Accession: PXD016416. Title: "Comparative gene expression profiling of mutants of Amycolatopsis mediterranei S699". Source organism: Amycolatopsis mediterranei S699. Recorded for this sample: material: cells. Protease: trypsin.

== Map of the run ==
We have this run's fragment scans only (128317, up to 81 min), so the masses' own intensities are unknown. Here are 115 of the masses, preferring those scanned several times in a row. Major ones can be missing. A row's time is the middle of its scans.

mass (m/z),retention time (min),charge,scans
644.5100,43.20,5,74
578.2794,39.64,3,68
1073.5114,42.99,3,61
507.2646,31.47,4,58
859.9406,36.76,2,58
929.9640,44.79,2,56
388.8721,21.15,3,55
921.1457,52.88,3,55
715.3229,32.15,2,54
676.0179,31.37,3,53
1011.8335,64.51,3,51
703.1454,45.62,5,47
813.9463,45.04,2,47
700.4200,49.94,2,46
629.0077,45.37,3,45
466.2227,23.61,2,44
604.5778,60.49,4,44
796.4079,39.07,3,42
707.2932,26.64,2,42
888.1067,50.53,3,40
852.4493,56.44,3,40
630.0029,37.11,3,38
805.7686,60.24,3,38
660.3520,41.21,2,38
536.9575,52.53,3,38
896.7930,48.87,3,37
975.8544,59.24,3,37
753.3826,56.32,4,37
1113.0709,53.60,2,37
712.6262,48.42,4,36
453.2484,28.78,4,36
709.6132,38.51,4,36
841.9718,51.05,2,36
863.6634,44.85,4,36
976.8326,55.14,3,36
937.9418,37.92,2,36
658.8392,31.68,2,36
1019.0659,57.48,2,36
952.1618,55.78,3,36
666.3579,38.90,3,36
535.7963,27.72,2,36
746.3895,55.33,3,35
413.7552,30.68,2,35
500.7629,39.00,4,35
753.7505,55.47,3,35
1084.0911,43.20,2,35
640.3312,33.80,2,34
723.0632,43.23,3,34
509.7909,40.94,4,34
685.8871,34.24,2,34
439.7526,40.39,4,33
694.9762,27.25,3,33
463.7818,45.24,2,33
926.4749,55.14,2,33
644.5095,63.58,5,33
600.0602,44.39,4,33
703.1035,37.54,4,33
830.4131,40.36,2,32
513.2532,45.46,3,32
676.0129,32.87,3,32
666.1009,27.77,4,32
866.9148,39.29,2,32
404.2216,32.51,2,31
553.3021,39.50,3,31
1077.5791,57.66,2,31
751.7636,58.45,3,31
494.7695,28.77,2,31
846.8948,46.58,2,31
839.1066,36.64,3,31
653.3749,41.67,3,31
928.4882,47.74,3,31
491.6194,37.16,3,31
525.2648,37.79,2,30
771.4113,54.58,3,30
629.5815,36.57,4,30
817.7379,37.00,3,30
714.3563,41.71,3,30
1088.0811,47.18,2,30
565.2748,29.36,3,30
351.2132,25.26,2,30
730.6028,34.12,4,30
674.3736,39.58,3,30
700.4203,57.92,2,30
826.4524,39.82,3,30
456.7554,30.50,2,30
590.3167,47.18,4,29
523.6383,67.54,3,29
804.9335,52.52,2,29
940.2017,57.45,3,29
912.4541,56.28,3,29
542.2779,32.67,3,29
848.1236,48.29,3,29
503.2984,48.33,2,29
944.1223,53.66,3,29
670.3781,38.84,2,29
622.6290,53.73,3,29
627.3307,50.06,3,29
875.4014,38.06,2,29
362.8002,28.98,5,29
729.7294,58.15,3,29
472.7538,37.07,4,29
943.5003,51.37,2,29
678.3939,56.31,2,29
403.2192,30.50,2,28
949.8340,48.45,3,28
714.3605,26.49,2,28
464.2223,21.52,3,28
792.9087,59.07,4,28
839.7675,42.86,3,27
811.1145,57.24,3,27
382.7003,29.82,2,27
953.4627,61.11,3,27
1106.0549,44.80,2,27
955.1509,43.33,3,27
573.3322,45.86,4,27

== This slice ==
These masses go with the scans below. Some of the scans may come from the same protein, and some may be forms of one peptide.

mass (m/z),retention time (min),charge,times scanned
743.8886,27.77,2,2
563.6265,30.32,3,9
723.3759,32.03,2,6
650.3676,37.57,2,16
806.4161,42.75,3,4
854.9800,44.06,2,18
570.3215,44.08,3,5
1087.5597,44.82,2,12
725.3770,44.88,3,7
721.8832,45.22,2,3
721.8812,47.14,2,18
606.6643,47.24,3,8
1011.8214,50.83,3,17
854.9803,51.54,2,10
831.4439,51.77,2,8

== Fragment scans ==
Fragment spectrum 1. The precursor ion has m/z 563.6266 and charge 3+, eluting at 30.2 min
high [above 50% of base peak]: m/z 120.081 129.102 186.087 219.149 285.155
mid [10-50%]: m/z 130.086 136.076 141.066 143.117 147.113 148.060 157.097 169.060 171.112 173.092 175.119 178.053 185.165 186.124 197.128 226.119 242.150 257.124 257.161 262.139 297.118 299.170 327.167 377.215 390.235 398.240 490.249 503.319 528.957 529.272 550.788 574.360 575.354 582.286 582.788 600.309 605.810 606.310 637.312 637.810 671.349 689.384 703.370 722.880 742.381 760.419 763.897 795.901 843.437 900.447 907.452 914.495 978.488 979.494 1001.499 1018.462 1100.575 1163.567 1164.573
Assigned peaks: [(147.113, "y1 +K"), (262.139, "y2 +D"), (390.235, "y3 +K"), (503.319, "y4 +L"), (574.360, "y5 +A"), (689.384, "y6 +D"), (760.419, "y7 +A"), (907.452, "y8 +M(+15.99)"), (978.488, "y9 +A"), (1163.567, "y11 +GQ"), (582.286, "y11++"), (157.097, "b2 +VG"), (285.155, "b3 +Q"), (398.240, "b4 +L"), (130.086, "y1-NH3"), (914.495, "y9-CH4SO"), (637.312, "y12-H2O++"), (637.810, "y12-NH3++"), (129.102, "a2"), (257.161, "a3"), (257.124, "GQA internal"), (299.170, "GQL internal"), (1164.573, "y11 iso1")]
Possible sequences:
1) VGQLQGQAM(+15.99)ADALKDK - 0.99
Protein: Sugar ABC transporter periplasmic protein (RAM_13120, A0A9R0U7X1)

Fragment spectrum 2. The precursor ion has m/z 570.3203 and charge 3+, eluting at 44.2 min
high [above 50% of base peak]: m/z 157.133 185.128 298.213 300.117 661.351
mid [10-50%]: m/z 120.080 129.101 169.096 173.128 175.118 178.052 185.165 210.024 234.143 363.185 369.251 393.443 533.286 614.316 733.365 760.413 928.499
Assigned peaks: [(234.143, "y2 +SK"), (363.185, "y3 +E"), (533.286, "y5 +AV"), (661.351, "y7 +GA"), (760.413, "y8 +V"), (928.499, "y10 +PA"), (614.316, "y13++ +PSD"), (185.128, "b2 +AL"), (298.213, "b3 +I"), (129.101, "y1-H2O"), (157.133, "a2"), (169.096, "AP internal"), (300.117, "PSD internal")]
Possible sequences:
1) ALIIAPSDPAVGAAVESK - 0.99
Protein: Sugar ABC transporter periplasmic protein (RAM_13120, A0A9R0U7X1)

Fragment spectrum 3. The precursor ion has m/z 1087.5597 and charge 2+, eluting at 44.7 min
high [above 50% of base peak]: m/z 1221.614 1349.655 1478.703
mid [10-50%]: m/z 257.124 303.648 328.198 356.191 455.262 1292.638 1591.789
Assigned peaks: [(1221.614, "y11"), (1292.638, "y12 +A"), (1349.655, "y13 +G"), (1478.703, "y14 +E"), (1591.789, "y15 +I"), (257.124, "b4"), (356.191, "b5 +V"), (455.262, "b6 +V"), (328.198, "a5")]
Possible sequences:
1) AGAGVVQIEGAPTDNNATLFTK - 0.90
Protein: Sugar ABC transporter periplasmic protein (RAM_13120, A0A9R0U7X1)

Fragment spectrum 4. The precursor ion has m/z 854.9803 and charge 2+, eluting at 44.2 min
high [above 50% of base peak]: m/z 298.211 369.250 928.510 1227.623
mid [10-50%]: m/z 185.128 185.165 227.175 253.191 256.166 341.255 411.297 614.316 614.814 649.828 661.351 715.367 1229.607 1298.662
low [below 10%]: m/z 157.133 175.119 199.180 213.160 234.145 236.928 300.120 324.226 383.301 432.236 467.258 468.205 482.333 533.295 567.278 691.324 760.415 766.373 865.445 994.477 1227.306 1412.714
The same neutral mass as scan 2, at another charge and at about the same time. Recurring here: that scan's b2, b3, y2, y5, y7, y8, y10 and y13++.
Assigned peaks: [(234.145, "y2 +SK"), (533.295, "y5 +AVE"), (661.351, "y7 +GA"), (760.415, "y8 +V"), (928.510, "y10 +PA"), (1227.623, "y13 +PSD"), (614.316, "y13++"), (1298.662, "y14 +A"), (649.828, "y14++"), (185.128, "b2 +AL"), (298.211, "b3 +I"), (411.297, "b4 +I"), (482.333, "b5 +A"), (157.133, "a2"), (383.301, "a4"), (199.180, "LI-CO internal"), (227.175, "LI internal"), (300.120, "PSD internal"), (467.258, "PAVGAA internal"), (567.278, "PSDPAV internal"), (614.814, "y13++ iso1")]
Possible sequences:
1) ALIIAPSDPAVGAAVESK - 0.99
Protein: Sugar ABC transporter periplasmic protein (RAM_13120, A0A9R0U7X1)

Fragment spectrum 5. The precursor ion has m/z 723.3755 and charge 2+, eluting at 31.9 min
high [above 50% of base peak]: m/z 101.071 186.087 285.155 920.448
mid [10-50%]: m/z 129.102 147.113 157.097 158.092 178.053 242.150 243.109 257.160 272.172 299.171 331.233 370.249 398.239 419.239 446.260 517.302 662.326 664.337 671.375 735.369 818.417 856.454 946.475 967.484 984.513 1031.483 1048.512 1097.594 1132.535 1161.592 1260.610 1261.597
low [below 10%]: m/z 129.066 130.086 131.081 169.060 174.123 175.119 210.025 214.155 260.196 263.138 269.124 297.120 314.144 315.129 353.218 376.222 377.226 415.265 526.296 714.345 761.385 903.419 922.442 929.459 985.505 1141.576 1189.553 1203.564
Compared with scan 1, this peptide measures about 243.12 Da lighter. The peaks in common include scan 1's b2, b3, b4 and y1. Moved by the same mass: scan 1's y4 to 260.196 (y2 here), y5 to 331.233 (y3 here), y6 to 446.260 (y4 here), y7 to 517.302 (y5 here), y8 to 664.337 (y6 here).
Assigned peaks: [(147.113, "y1 +K"), (260.196, "y2 +L"), (331.233, "y3 +A"), (446.260, "y4 +D"), (517.302, "y5 +A"), (664.337, "y6 +M(+15.99)"), (735.369, "y7 +A"), (920.448, "y9 +GQ"), (1048.512, "y10 +Q"), (1161.592, "y11 +L"), (157.097, "b2 +VG"), (285.155, "b3 +Q"), (398.239, "b4 +L"), (526.296, "b5 +Q"), (130.086, "y1-NH3"), (671.375, "y7-CH4SO"), (856.454, "y9-CH4SO"), (903.419, "y9-NH3"), (984.513, "y10-CH4SO"), (1031.483, "y10-NH3"), (1097.594, "y11-CH4SO"), (129.102, "a2"), (257.160, "a3"), (299.171, "GQL internal"), (314.144, "QGQ internal"), (101.071, "Q immonium")]
Possible sequences:
1) VGQLQGQAM(+15.99)ADALK - 0.99
Protein: Sugar ABC transporter periplasmic protein (RAM_13120, A0A9R0U7X1)

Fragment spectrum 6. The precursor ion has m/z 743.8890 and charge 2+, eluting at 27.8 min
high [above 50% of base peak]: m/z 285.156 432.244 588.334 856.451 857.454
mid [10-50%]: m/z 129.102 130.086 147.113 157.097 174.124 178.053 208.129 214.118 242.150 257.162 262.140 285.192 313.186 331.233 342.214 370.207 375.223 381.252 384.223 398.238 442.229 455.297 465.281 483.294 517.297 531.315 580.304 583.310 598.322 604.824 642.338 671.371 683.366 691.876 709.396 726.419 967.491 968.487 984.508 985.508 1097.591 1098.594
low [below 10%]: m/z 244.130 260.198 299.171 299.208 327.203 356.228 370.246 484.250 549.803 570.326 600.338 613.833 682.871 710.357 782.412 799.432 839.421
Assigned peaks: none
Possible sequences: unassigned

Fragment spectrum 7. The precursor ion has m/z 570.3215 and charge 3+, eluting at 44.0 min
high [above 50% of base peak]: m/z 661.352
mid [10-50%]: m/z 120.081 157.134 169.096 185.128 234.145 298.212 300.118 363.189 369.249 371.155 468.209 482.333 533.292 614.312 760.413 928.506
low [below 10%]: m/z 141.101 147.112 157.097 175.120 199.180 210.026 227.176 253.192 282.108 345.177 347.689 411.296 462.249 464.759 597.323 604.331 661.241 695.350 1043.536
Same neutral mass as scan 4, at another charge and at about the same time. Recurring here: scan 4's b4, b5, y2, y5, y7, y8, y10 and y13++.
Assigned peaks: [(147.112, "y1 +K"), (234.145, "y2 +S"), (363.189, "y3 +E"), (462.249, "y4 +V"), (533.292, "y5 +A"), (604.331, "y6 +A"), (661.352, "y7 +G"), (760.413, "y8 +V"), (928.506, "y10 +PA"), (464.759, "y10++"), (1043.536, "y11 +D"), (614.312, "y13++ +PS"), (185.128, "b2 +AL"), (298.212, "b3 +I"), (411.296, "b4 +I"), (482.333, "b5 +A"), (345.177, "y3-H2O"), (157.134, "a2"), (141.101, "AP-CO internal"), (157.097, "VG internal"), (169.096, "AP internal"), (199.180, "LI-CO internal"), (227.176, "LI internal"), (282.108, "PSD-H2O internal"), (300.118, "PSD internal"), (371.155, "APSD internal"), (468.209, "PSDPA internal")]
Possible sequences:
1) ALIIAPSDPAVGAAVESK - 0.99
Protein: Sugar ABC transporter periplasmic protein (RAM_13120, A0A9R0U7X1)

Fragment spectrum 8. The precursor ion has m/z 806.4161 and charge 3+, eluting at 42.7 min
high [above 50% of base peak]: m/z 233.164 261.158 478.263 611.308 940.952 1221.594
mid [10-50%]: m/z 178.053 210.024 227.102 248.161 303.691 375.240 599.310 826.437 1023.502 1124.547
Assigned peaks: [(248.161, "y2 +TK"), (1023.502, "y9"), (1124.547, "y10 +T"), (1221.594, "y11 +P"), (611.308, "y11++"), (599.310, "b7"), (826.437, "b9 +VQ"), (227.102, "b2-NH3"), (233.164, "LF-CO internal"), (261.158, "LF internal")]
Possible sequences:
1) DKAGAGVVQIEGAPTDNNATLFTK - 0.90
Protein: Sugar ABC transporter periplasmic protein (RAM_13120, A0A9R0U7X1)

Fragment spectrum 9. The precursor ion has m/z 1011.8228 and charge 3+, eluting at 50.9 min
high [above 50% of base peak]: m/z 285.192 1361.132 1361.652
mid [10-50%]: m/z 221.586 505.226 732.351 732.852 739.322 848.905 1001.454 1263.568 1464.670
Assigned peaks: [(505.226, "y4"), (739.322, "y6 +SF"), (1001.454, "y8 +YV"), (1361.132, "y24++")]
Possible sequences:
1) AAGIPVIDYDRPSLGGSAEYYVSFDNEK - 0.60
Protein: Sugar ABC transporter periplasmic protein (RAM_13120, A0A9R0U7X1), if the peptide is right

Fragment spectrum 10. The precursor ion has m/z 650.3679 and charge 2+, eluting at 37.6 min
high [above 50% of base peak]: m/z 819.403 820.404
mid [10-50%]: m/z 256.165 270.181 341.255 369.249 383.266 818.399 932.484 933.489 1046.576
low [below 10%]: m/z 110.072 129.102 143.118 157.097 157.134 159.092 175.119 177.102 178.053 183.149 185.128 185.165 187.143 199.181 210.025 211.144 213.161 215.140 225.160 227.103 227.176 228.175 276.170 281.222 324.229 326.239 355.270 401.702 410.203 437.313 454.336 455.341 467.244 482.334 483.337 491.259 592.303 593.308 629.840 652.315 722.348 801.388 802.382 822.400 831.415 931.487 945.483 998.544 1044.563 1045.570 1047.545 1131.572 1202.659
Assigned peaks: [(175.119, "y1 +R"), (491.259, "y5"), (592.303, "y6 +T"), (818.399, "y8 +PE"), (931.487, "y9 +L"), (1044.563, "y10 +I"), (157.097, "b2 +VG"), (256.165, "b3 +V"), (369.249, "b4 +I"), (482.334, "b5 +L"), (129.102, "a2"), (341.255, "a4"), (454.336, "a5"), (270.181, "GVI internal"), (324.229, "ILP internal"), (383.266, "GVIL internal")]
Possible sequences:
1) VGVILPETASSAR - 0.99
Protein: Sugar ABC transporter periplasmic protein (RAM_13120, A0A9R0U7X1)

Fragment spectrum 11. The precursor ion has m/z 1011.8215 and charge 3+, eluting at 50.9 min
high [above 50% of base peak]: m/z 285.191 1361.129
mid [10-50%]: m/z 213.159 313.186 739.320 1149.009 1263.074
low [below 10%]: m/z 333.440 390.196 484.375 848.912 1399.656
Assigned peaks: [(390.196, "y3 +NEK"), (739.320, "y6 +SFD"), (1149.009, "y20++"), (1263.074, "y22++ +ID"), (1361.129, "y24++ +PV"), (313.186, "b4"), (285.191, "a4"), (213.159, "VI internal")]
Possible sequences:
1) AAGIPVIDYDRPSLGGSAEYYVSFDNEK - 0.60
Protein: Sugar ABC transporter periplasmic protein (RAM_13120, A0A9R0U7X1), if the peptide is right

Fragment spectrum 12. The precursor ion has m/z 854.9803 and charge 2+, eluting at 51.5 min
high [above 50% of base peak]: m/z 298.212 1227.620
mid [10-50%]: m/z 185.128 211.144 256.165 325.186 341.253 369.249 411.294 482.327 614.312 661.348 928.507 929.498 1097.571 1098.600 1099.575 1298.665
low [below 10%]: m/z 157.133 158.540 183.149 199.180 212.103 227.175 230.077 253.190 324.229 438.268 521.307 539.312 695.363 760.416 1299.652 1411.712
The same precursor as scan 4, but 7 min later. Recurring here: scan 4's b4, b5, y7, y8, y10, y13, y13++ and y14.
Assigned peaks: [(661.348, "y7"), (760.416, "y8 +V"), (928.507, "y10 +PA"), (1227.620, "y13 +PSD"), (614.312, "y13++"), (1298.665, "y14 +A"), (185.128, "b2 +AL"), (298.212, "b3 +I"), (411.294, "b4 +I"), (482.327, "b5 +A"), (157.133, "a2"), (199.180, "LI-CO internal"), (227.175, "LI internal"), (325.186, "PAVG internal")]
Possible sequences:
1) ALIIAPSDPAVGAAVESK - 0.90
Protein: Sugar ABC transporter periplasmic protein (RAM_13120, A0A9R0U7X1)

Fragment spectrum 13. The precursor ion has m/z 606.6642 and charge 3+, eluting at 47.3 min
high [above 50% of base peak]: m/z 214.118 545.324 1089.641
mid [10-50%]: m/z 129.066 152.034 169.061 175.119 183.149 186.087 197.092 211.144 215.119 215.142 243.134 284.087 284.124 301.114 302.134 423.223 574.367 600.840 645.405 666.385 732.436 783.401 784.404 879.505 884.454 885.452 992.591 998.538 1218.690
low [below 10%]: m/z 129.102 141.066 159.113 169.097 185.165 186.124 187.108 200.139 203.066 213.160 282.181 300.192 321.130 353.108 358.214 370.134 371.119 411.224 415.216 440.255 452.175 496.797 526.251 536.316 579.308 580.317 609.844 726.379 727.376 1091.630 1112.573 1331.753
Assigned peaks: [(175.119, "y1 +R"), (574.367, "y5"), (645.405, "y6 +A"), (732.436, "y7 +S"), (879.505, "y8 +F"), (440.255, "y8++"), (992.591, "y9 +L"), (496.797, "y9++"), (1089.641, "y10 +P"), (545.324, "y10++"), (1218.690, "y11 +E"), (609.844, "y11++"), (666.385, "y12++ +L"), (186.087, "b2 +GQ"), (301.114, "b3 +D"), (200.139, "y3-NH3++"), (536.316, "y10-H2O++"), (600.840, "y11-H2O++"), (169.061, "b2-NH3"), (284.087, "b3-NH3"), (370.134, "b4-H2O"), (371.119, "b4-NH3"), (129.066, "AG internal"), (159.113, "SV-CO internal"), (169.097, "SV-H2O internal"), (183.149, "PL-CO internal"), (185.165, "VL-CO internal"), (187.108, "SV internal"), (203.066, "DS internal"), (211.144, "PL internal"), (213.160, "VL internal"), (243.134, "LE internal"), (282.181, "SVL-H2O internal"), (284.124, "DSV-H2O internal"), (300.192, "SVL internal"), (302.134, "DSV internal"), (358.214, "PLF internal"), (415.216, "DSVL internal")]
Possible sequences:
1) GQDSVLEPLFSAGTLKR - 0.99
Protein: Sugar ABC transporter periplasmic protein (RAM_13120, A0A9R0U7X1)
Looks chimeric with: VNITGFGVFEK/2 at m/z 605.83, with b2 214.118, y3 423.223, y6 726.379, y7 783.401, y8 884.454

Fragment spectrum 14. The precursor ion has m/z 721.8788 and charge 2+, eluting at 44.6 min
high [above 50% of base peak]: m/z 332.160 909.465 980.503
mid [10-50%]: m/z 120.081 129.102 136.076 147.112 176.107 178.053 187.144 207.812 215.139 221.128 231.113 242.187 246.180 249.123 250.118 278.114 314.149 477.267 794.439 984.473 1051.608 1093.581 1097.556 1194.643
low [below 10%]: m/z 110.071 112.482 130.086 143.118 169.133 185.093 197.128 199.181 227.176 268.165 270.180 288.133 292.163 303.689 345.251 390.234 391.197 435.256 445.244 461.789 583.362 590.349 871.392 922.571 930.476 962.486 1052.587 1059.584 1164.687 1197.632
Assigned peaks: [(147.112, "y1 +K"), (246.180, "y2 +V"), (390.234, "y4 +SG"), (477.267, "y5 +S"), (590.349, "y6 +I"), (794.439, "y8 +GF"), (909.465, "y9 +D"), (980.503, "y10 +A"), (1093.581, "y11 +L"), (1194.643, "y12 +T"), (249.123, "b2 +FT"), (129.102, "y1-H2O"), (130.086, "y1-NH3"), (962.486, "y10-H2O"), (231.113, "b2-H2O"), (332.160, "b3-H2O"), (445.244, "b4-H2O"), (221.128, "a2"), (187.144, "TL-CO internal"), (197.128, "TL-H2O internal"), (215.139, "TL internal"), (120.081, "F immonium")]
Possible sequences:
1) FTTLADGFISSGVK - 0.99
Protein: Sugar ABC transporter periplasmic protein (RAM_13120, A0A9R0U7X1)
Looks chimeric with: NYIEHVDLLVVK/2 at m/z 721.41, with b2 278.114, y3 345.251, b3 391.197, b7 871.392, y8 922.571, b8 984.473, y9 1051.608, b9 1097.556

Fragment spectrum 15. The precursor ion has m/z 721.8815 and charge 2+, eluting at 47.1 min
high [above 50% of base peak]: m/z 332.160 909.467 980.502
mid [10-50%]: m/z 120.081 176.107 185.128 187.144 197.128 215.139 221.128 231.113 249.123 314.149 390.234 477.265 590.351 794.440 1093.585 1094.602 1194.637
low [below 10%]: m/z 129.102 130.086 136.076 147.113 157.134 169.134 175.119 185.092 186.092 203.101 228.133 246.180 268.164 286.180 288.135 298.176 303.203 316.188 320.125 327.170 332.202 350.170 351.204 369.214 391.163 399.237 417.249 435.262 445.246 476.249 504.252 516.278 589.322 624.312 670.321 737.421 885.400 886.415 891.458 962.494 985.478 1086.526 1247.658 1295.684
Same precursor as scan 14, but 2 min later. Recurring here: that scan's y4, y5, y6, y8, y9, y10, y11 and y12.
Assigned peaks: [(147.113, "y1 +K"), (246.180, "y2 +V"), (303.203, "y3 +G"), (390.234, "y4 +S"), (477.265, "y5 +S"), (590.351, "y6 +I"), (737.421, "y7 +F"), (369.214, "y7++"), (794.440, "y8 +G"), (909.467, "y9 +D"), (980.502, "y10 +A"), (1093.585, "y11 +L"), (1194.637, "y12 +T"), (1295.684, "y13 +T"), (249.123, "b2 +FT"), (350.170, "b3 +T"), (129.102, "y1-H2O"), (130.086, "y1-NH3"), (891.458, "y9-H2O"), (962.494, "y10-H2O"), (231.113, "b2-H2O"), (332.160, "b3-H2O"), (445.246, "b4-H2O"), (516.278, "b5-H2O"), (221.128, "a2"), (157.134, "LA-CO internal"), (185.092, "TT-H2O internal"), (185.128, "LA internal"), (187.144, "TL-CO internal"), (197.128, "TL-H2O internal"), (203.101, "TT internal"), (215.139, "TL internal"), (298.176, "TTL-H2O internal"), (316.188, "TTL internal"), (320.125, "DGF internal"), (391.163, "ADGF internal"), (120.081, "F immonium")]
Possible sequences:
1) FTTLADGFISSGVK - 0.99
Protein: Sugar ABC transporter periplasmic protein (RAM_13120, A0A9R0U7X1)

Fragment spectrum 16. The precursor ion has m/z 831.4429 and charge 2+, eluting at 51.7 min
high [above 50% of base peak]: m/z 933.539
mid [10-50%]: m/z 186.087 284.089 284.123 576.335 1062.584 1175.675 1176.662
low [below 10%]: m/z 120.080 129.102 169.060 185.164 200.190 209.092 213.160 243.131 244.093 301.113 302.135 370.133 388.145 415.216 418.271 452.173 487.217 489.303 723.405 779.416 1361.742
Compared with scan 13, the neutral mass is about 156.10 Da lighter. Recurring here: scan 13's b2 and b3. Shifted by that mass: scan 13's y5 to 418.271 (y4 here), y6 to 489.303 (y5 here), y7 to 576.335 (y6 here), y8 to 723.405 (y7 here), y10 to 933.539 (y9 here).
Assigned peaks: [(418.271, "y4"), (489.303, "y5 +A"), (576.335, "y6 +S"), (723.405, "y7 +F"), (933.539, "y9 +PL"), (1062.584, "y10 +E"), (1175.675, "y11 +L"), (186.087, "b2 +GQ"), (301.113, "b3 +D"), (388.145, "b4 +S"), (487.217, "b5 +V"), (129.102, "y1-H2O"), (169.060, "b2-NH3"), (284.089, "b3-NH3"), (370.133, "b4-H2O"), (185.164, "VL-CO internal"), (213.160, "VL internal"), (244.093, "QD internal"), (284.123, "DSV-H2O internal"), (302.135, "DSV internal"), (415.216, "DSVL internal"), (120.080, "F immonium")]
Possible sequences:
1) GQDSVLEPLFSAGTLK - 0.99
Protein: Sugar ABC transporter periplasmic protein (RAM_13120, A0A9R0U7X1)

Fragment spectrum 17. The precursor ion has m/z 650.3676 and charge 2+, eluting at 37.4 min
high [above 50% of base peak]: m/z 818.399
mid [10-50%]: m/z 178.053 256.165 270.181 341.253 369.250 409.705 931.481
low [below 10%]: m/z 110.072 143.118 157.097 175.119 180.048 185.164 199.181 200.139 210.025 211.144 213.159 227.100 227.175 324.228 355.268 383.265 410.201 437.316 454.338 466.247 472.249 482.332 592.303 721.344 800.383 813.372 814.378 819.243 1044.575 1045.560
Same precursor as scan 10 and at about the same time. Recurring here: scan 10's b3, b4, b5, y1, y6, y8, y9 and y10.
Assigned peaks: [(175.119, "y1 +R"), (592.303, "y6"), (721.344, "y7 +E"), (818.399, "y8 +P"), (409.705, "y8++"), (931.481, "y9 +L"), (466.247, "y9++"), (1044.575, "y10 +I"), (157.097, "b2 +VG"), (256.165, "b3 +V"), (369.250, "b4 +I"), (482.332, "b5 +L"), (800.383, "y8-H2O"), (341.253, "a4"), (454.338, "a5"), (185.164, "VI-CO internal"), (199.181, "IL-CO internal"), (211.144, "LP internal"), (213.159, "VI internal"), (227.175, "IL internal"), (270.181, "GVI internal"), (324.228, "ILP internal"), (383.265, "GVIL internal")]
Possible sequences:
1) VGVILPETASSAR - 0.99
Protein: Sugar ABC transporter periplasmic protein (RAM_13120, A0A9R0U7X1)

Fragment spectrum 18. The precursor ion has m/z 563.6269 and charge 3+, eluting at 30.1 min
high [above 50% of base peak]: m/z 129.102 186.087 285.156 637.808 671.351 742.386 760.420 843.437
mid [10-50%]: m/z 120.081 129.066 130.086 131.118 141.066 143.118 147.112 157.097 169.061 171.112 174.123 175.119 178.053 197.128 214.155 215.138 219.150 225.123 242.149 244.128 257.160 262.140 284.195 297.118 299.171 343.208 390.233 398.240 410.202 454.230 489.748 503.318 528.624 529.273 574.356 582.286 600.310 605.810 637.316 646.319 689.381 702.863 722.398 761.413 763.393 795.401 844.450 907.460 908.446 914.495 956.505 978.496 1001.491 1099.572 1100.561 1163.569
Same precursor as scan 1 and at about the same time. The peaks in common include scan 1's y4, y5, y6, y7, y8, y9, y11 and y11++.
Assigned peaks: [(147.112, "y1 +K"), (262.140, "y2 +D"), (390.233, "y3 +K"), (503.318, "y4 +L"), (574.356, "y5 +A"), (689.381, "y6 +D"), (760.420, "y7 +A"), (907.460, "y8 +M(+15.99)"), (454.230, "y8++"), (978.496, "y9 +A"), (489.748, "y9++"), (1163.569, "y11 +GQ"), (582.286, "y11++"), (646.319, "y12++ +Q"), (702.863, "y13++ +L"), (795.401, "y15++ +GQ"), (157.097, "b2 +VG"), (285.156, "b3 +Q"), (398.240, "b4 +L"), (130.086, "y1-NH3"), (244.128, "y2-H2O"), (914.495, "y9-CH4SO"), (1099.572, "y11-CH4SO"), (637.316, "y12-H2O++"), (637.808, "y12-NH3++"), (129.102, "a2"), (257.160, "a3"), (186.087, "GQ internal"), (214.155, "QL-CO internal"), (242.149, "QL internal"), (299.171, "GQL internal")]
Possible sequences:
1) VGQLQGQAM(+15.99)ADALKDK - 0.99
Protein: Sugar ABC transporter periplasmic protein (RAM_13120, A0A9R0U7X1)

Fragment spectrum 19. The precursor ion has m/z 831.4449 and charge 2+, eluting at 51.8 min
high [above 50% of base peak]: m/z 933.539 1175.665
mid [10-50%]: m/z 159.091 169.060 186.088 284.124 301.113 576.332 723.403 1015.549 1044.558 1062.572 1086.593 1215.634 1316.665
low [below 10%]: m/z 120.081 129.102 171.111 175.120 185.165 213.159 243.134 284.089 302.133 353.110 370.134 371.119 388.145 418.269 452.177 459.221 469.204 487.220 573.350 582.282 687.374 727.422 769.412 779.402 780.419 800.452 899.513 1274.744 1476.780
The same precursor as scan 16 and at about the same time. The peaks in common include that scan's b4, b5, y4, y6, y7, y9, y10 and y11.
Assigned peaks: [(418.269, "y4"), (576.332, "y6 +SA"), (723.403, "y7 +F"), (933.539, "y9 +PL"), (1062.572, "y10 +E"), (1175.665, "y11 +L"), (1274.744, "y12 +V"), (1476.780, "y14 +DS"), (186.088, "b2 +GQ"), (301.113, "b3 +D"), (388.145, "b4 +S"), (487.220, "b5 +V"), (129.102, "y1-H2O"), (1044.558, "y10-H2O"), (169.060, "b2-NH3"), (284.089, "b3-NH3"), (370.134, "b4-H2O"), (371.119, "b4-NH3"), (469.204, "b5-H2O"), (582.282, "b6-H2O"), (459.221, "a5"), (185.165, "VL-CO internal"), (213.159, "VL internal"), (243.134, "LE internal"), (284.124, "DSV-H2O internal"), (302.133, "DSV internal"), (120.081, "F immonium")]
Possible sequences:
1) GQDSVLEPLFSAGTLK - 0.99
Protein: Sugar ABC transporter periplasmic protein (RAM_13120, A0A9R0U7X1)

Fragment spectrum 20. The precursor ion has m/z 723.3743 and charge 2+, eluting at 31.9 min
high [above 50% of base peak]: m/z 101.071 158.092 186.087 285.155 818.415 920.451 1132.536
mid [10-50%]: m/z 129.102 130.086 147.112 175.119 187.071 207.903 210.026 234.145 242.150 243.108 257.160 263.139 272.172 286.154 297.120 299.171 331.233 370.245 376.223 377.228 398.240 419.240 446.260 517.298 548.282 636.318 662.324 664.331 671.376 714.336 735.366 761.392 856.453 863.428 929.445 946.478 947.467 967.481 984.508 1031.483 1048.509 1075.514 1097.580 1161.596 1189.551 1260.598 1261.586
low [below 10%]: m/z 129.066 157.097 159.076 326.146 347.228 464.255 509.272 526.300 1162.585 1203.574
Same precursor as scan 5 and at about the same time. Recurring here: scan 5's y3, y4, y5, y6, y7, y9, y10 and y11.
Assigned peaks: [(147.112, "y1 +K"), (331.233, "y3 +AL"), (446.260, "y4 +D"), (517.298, "y5 +A"), (664.331, "y6 +M(+15.99)"), (735.366, "y7 +A"), (863.428, "y8 +Q"), (920.451, "y9 +G"), (1048.509, "y10 +Q"), (1161.596, "y11 +L"), (157.097, "b2 +VG"), (285.155, "b3 +Q"), (398.240, "b4 +L"), (526.300, "b5 +Q"), (929.445, "b9"), (130.086, "y1-NH3"), (671.376, "y7-CH4SO"), (856.453, "y9-CH4SO"), (984.508, "y10-CH4SO"), (1031.483, "y10-NH3"), (636.318, "y12-H2O++"), (509.272, "b5-NH3"), (129.102, "a2"), (257.160, "a3"), (370.245, "a4"), (299.171, "GQL internal"), (101.071, "Q immonium")]
Possible sequences:
1) VGQLQGQAM(+15.99)ADALK - 0.99
Protein: Sugar ABC transporter periplasmic protein (RAM_13120, A0A9R0U7X1)

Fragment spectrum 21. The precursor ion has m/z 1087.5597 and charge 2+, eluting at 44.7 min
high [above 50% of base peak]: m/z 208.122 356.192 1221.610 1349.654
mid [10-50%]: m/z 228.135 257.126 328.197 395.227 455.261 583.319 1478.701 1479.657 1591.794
The same precursor as scan 3 and at about the same time. Shared peaks include that scan's b4, b5, b6, y11, y14 and y15.
Assigned peaks: [(395.227, "y3 +FTK"), (1221.610, "y11"), (1478.701, "y14 +EGA"), (1591.794, "y15 +I"), (257.126, "b4"), (356.192, "b5 +V"), (455.261, "b6 +V"), (583.319, "b7 +Q"), (328.197, "a5"), (228.135, "VQ internal")]
Possible sequences:
1) AGAGVVQIEGAPTDNNATLFTK - 0.90
Protein: Sugar ABC transporter periplasmic protein (RAM_13120, A0A9R0U7X1)

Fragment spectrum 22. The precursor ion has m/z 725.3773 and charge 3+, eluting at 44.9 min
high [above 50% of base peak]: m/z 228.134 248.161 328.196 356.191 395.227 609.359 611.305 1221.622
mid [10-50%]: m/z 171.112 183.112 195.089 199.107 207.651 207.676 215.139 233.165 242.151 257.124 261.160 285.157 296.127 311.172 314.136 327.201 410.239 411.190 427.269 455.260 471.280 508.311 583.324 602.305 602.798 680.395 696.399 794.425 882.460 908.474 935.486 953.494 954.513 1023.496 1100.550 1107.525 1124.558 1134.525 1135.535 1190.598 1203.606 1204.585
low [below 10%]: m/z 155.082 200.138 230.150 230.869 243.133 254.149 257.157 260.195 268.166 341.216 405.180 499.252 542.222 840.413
Same neutral mass as scan 3, at another charge and at about the same time. Shared peaks include scan 3's b4, b5, b6 and y11.
Assigned peaks: [(248.161, "y2 +TK"), (395.227, "y3 +F"), (508.311, "y4 +L"), (609.359, "y5 +T"), (680.395, "y6 +A"), (908.474, "y8 +NN"), (1023.496, "y9 +D"), (1124.558, "y10 +T"), (1221.622, "y11 +P"), (611.305, "y11++"), (257.124, "b4"), (356.191, "b5 +V"), (455.260, "b6 +V"), (583.324, "b7 +Q"), (696.399, "b8 +I"), (882.460, "b10 +EG"), (953.494, "b11 +A"), (230.150, "y2-H2O"), (1107.525, "y10-NH3"), (1203.606, "y11-H2O"), (1204.585, "y11-NH3"), (602.305, "y11-H2O++"), (602.798, "y11-NH3++"), (935.486, "b11-H2O"), (328.196, "a5"), (171.112, "PT-CO internal"), (199.107, "PT internal"), (200.138, "VQ-CO internal"), (215.139, "TL internal"), (228.134, "VQ internal"), (233.165, "LF-CO internal"), (242.151, "QI internal"), (243.133, "IE internal"), (261.160, "LF internal"), (285.157, "GAGV internal"), (314.136, "PTD internal"), (327.201, "VVQ internal"), (341.216, "VQI internal"), (542.222, "PTDNN internal")]
Possible sequences:
1) AGAGVVQIEGAPTDNNATLFTK - 0.99
Protein: Sugar ABC transporter periplasmic protein (RAM_13120, A0A9R0U7X1)

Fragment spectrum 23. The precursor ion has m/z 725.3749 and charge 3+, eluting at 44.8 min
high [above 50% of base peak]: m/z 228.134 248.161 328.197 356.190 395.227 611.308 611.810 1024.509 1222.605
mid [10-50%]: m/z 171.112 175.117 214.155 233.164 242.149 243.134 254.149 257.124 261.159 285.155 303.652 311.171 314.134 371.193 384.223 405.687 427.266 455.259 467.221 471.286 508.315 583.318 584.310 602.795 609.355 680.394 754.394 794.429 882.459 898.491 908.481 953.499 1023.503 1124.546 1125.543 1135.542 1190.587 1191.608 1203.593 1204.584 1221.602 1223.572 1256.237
The same neutral mass as scan 3, in a different charge state and at about the same time. Recurring here: scan 3's b4, b5, b6 and y11.
Assigned peaks: [(248.161, "y2 +TK"), (395.227, "y3 +F"), (508.315, "y4 +L"), (609.355, "y5 +T"), (680.394, "y6 +A"), (794.429, "y7 +N"), (908.481, "y8 +N"), (1023.503, "y9 +D"), (1124.546, "y10 +T"), (1221.602, "y11 +P"), (611.308, "y11++"), (257.124, "b4"), (356.190, "b5 +V"), (455.259, "b6 +V"), (583.318, "b7 +Q"), (882.459, "b10 +IEG"), (953.499, "b11 +A"), (1203.593, "y11-H2O"), (1204.584, "y11-NH3"), (602.795, "y11-NH3++"), (328.197, "a5"), (427.266, "a6"), (214.155, "QI-CO internal"), (228.134, "VQ internal"), (233.164, "LF-CO internal"), (242.149, "QI internal"), (243.134, "IE internal"), (261.159, "LF internal"), (285.155, "GAGV internal"), (314.134, "PTD internal"), (371.193, "QIE internal"), (384.223, "GVVQ internal"), (611.810, "y11++ iso1"), (1024.509, "y9 iso1"), (1125.543, "y10 iso1"), (1222.605, "y11 iso1")]
Possible sequences:
1) AGAGVVQIEGAPTDNNATLFTK - 0.99
Protein: Sugar ABC transporter periplasmic protein (RAM_13120, A0A9R0U7X1)

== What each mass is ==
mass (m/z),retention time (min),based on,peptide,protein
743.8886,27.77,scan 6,not assigned,-
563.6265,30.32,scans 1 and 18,VGQLQGQAM(+15.99)ADALKDK,Sugar ABC transporter periplasmic protein (A0A9R0U7X1)
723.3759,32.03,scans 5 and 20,VGQLQGQAM(+15.99)ADALK,Sugar ABC transporter periplasmic protein (A0A9R0U7X1)
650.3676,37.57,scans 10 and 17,VGVILPETASSAR,Sugar ABC transporter periplasmic protein (A0A9R0U7X1)
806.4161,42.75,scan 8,DKAGAGVVQIEGAPTDNNATLFTK,Sugar ABC transporter periplasmic protein (A0A9R0U7X1)
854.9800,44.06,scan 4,ALIIAPSDPAVGAAVESK,Sugar ABC transporter periplasmic protein (A0A9R0U7X1)
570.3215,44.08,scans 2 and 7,ALIIAPSDPAVGAAVESK,Sugar ABC transporter periplasmic protein (A0A9R0U7X1)
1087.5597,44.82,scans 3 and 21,AGAGVVQIEGAPTDNNATLFTK,Sugar ABC transporter periplasmic protein (A0A9R0U7X1)
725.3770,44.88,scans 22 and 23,AGAGVVQIEGAPTDNNATLFTK,Sugar ABC transporter periplasmic protein (A0A9R0U7X1)
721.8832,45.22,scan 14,FTTLADGFISSGVK,Sugar ABC transporter periplasmic protein (A0A9R0U7X1)
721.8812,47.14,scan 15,FTTLADGFISSGVK,Sugar ABC transporter periplasmic protein (A0A9R0U7X1)
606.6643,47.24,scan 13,GQDSVLEPLFSAGTLKR,Sugar ABC transporter periplasmic protein (A0A9R0U7X1)
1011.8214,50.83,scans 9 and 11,AAGIPVIDYDRPSLGGSAEYYVSFDNEK (uncertain),"Sugar ABC transporter periplasmic protein (A0A9R0U7X1), if the peptide is right"
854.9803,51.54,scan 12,ALIIAPSDPAVGAAVESK,Sugar ABC transporter periplasmic protein (A0A9R0U7X1)
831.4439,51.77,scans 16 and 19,GQDSVLEPLFSAGTLK,Sugar ABC transporter periplasmic protein (A0A9R0U7X1)

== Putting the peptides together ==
- Scans 1, 2, 3, 4, 5, 7, 8, 10, 12, 13, 14, 15, 16, 17, 18, 19, 20, 21, 22 and 23: 9 peptides of Sugar ABC transporter periplasmic protein (RAM_13120, A0A9R0U7X1). These scans cover residues 52-64, 96-127 and 158-212 of its 379 residues. Scans 9 and 11 may belong here too.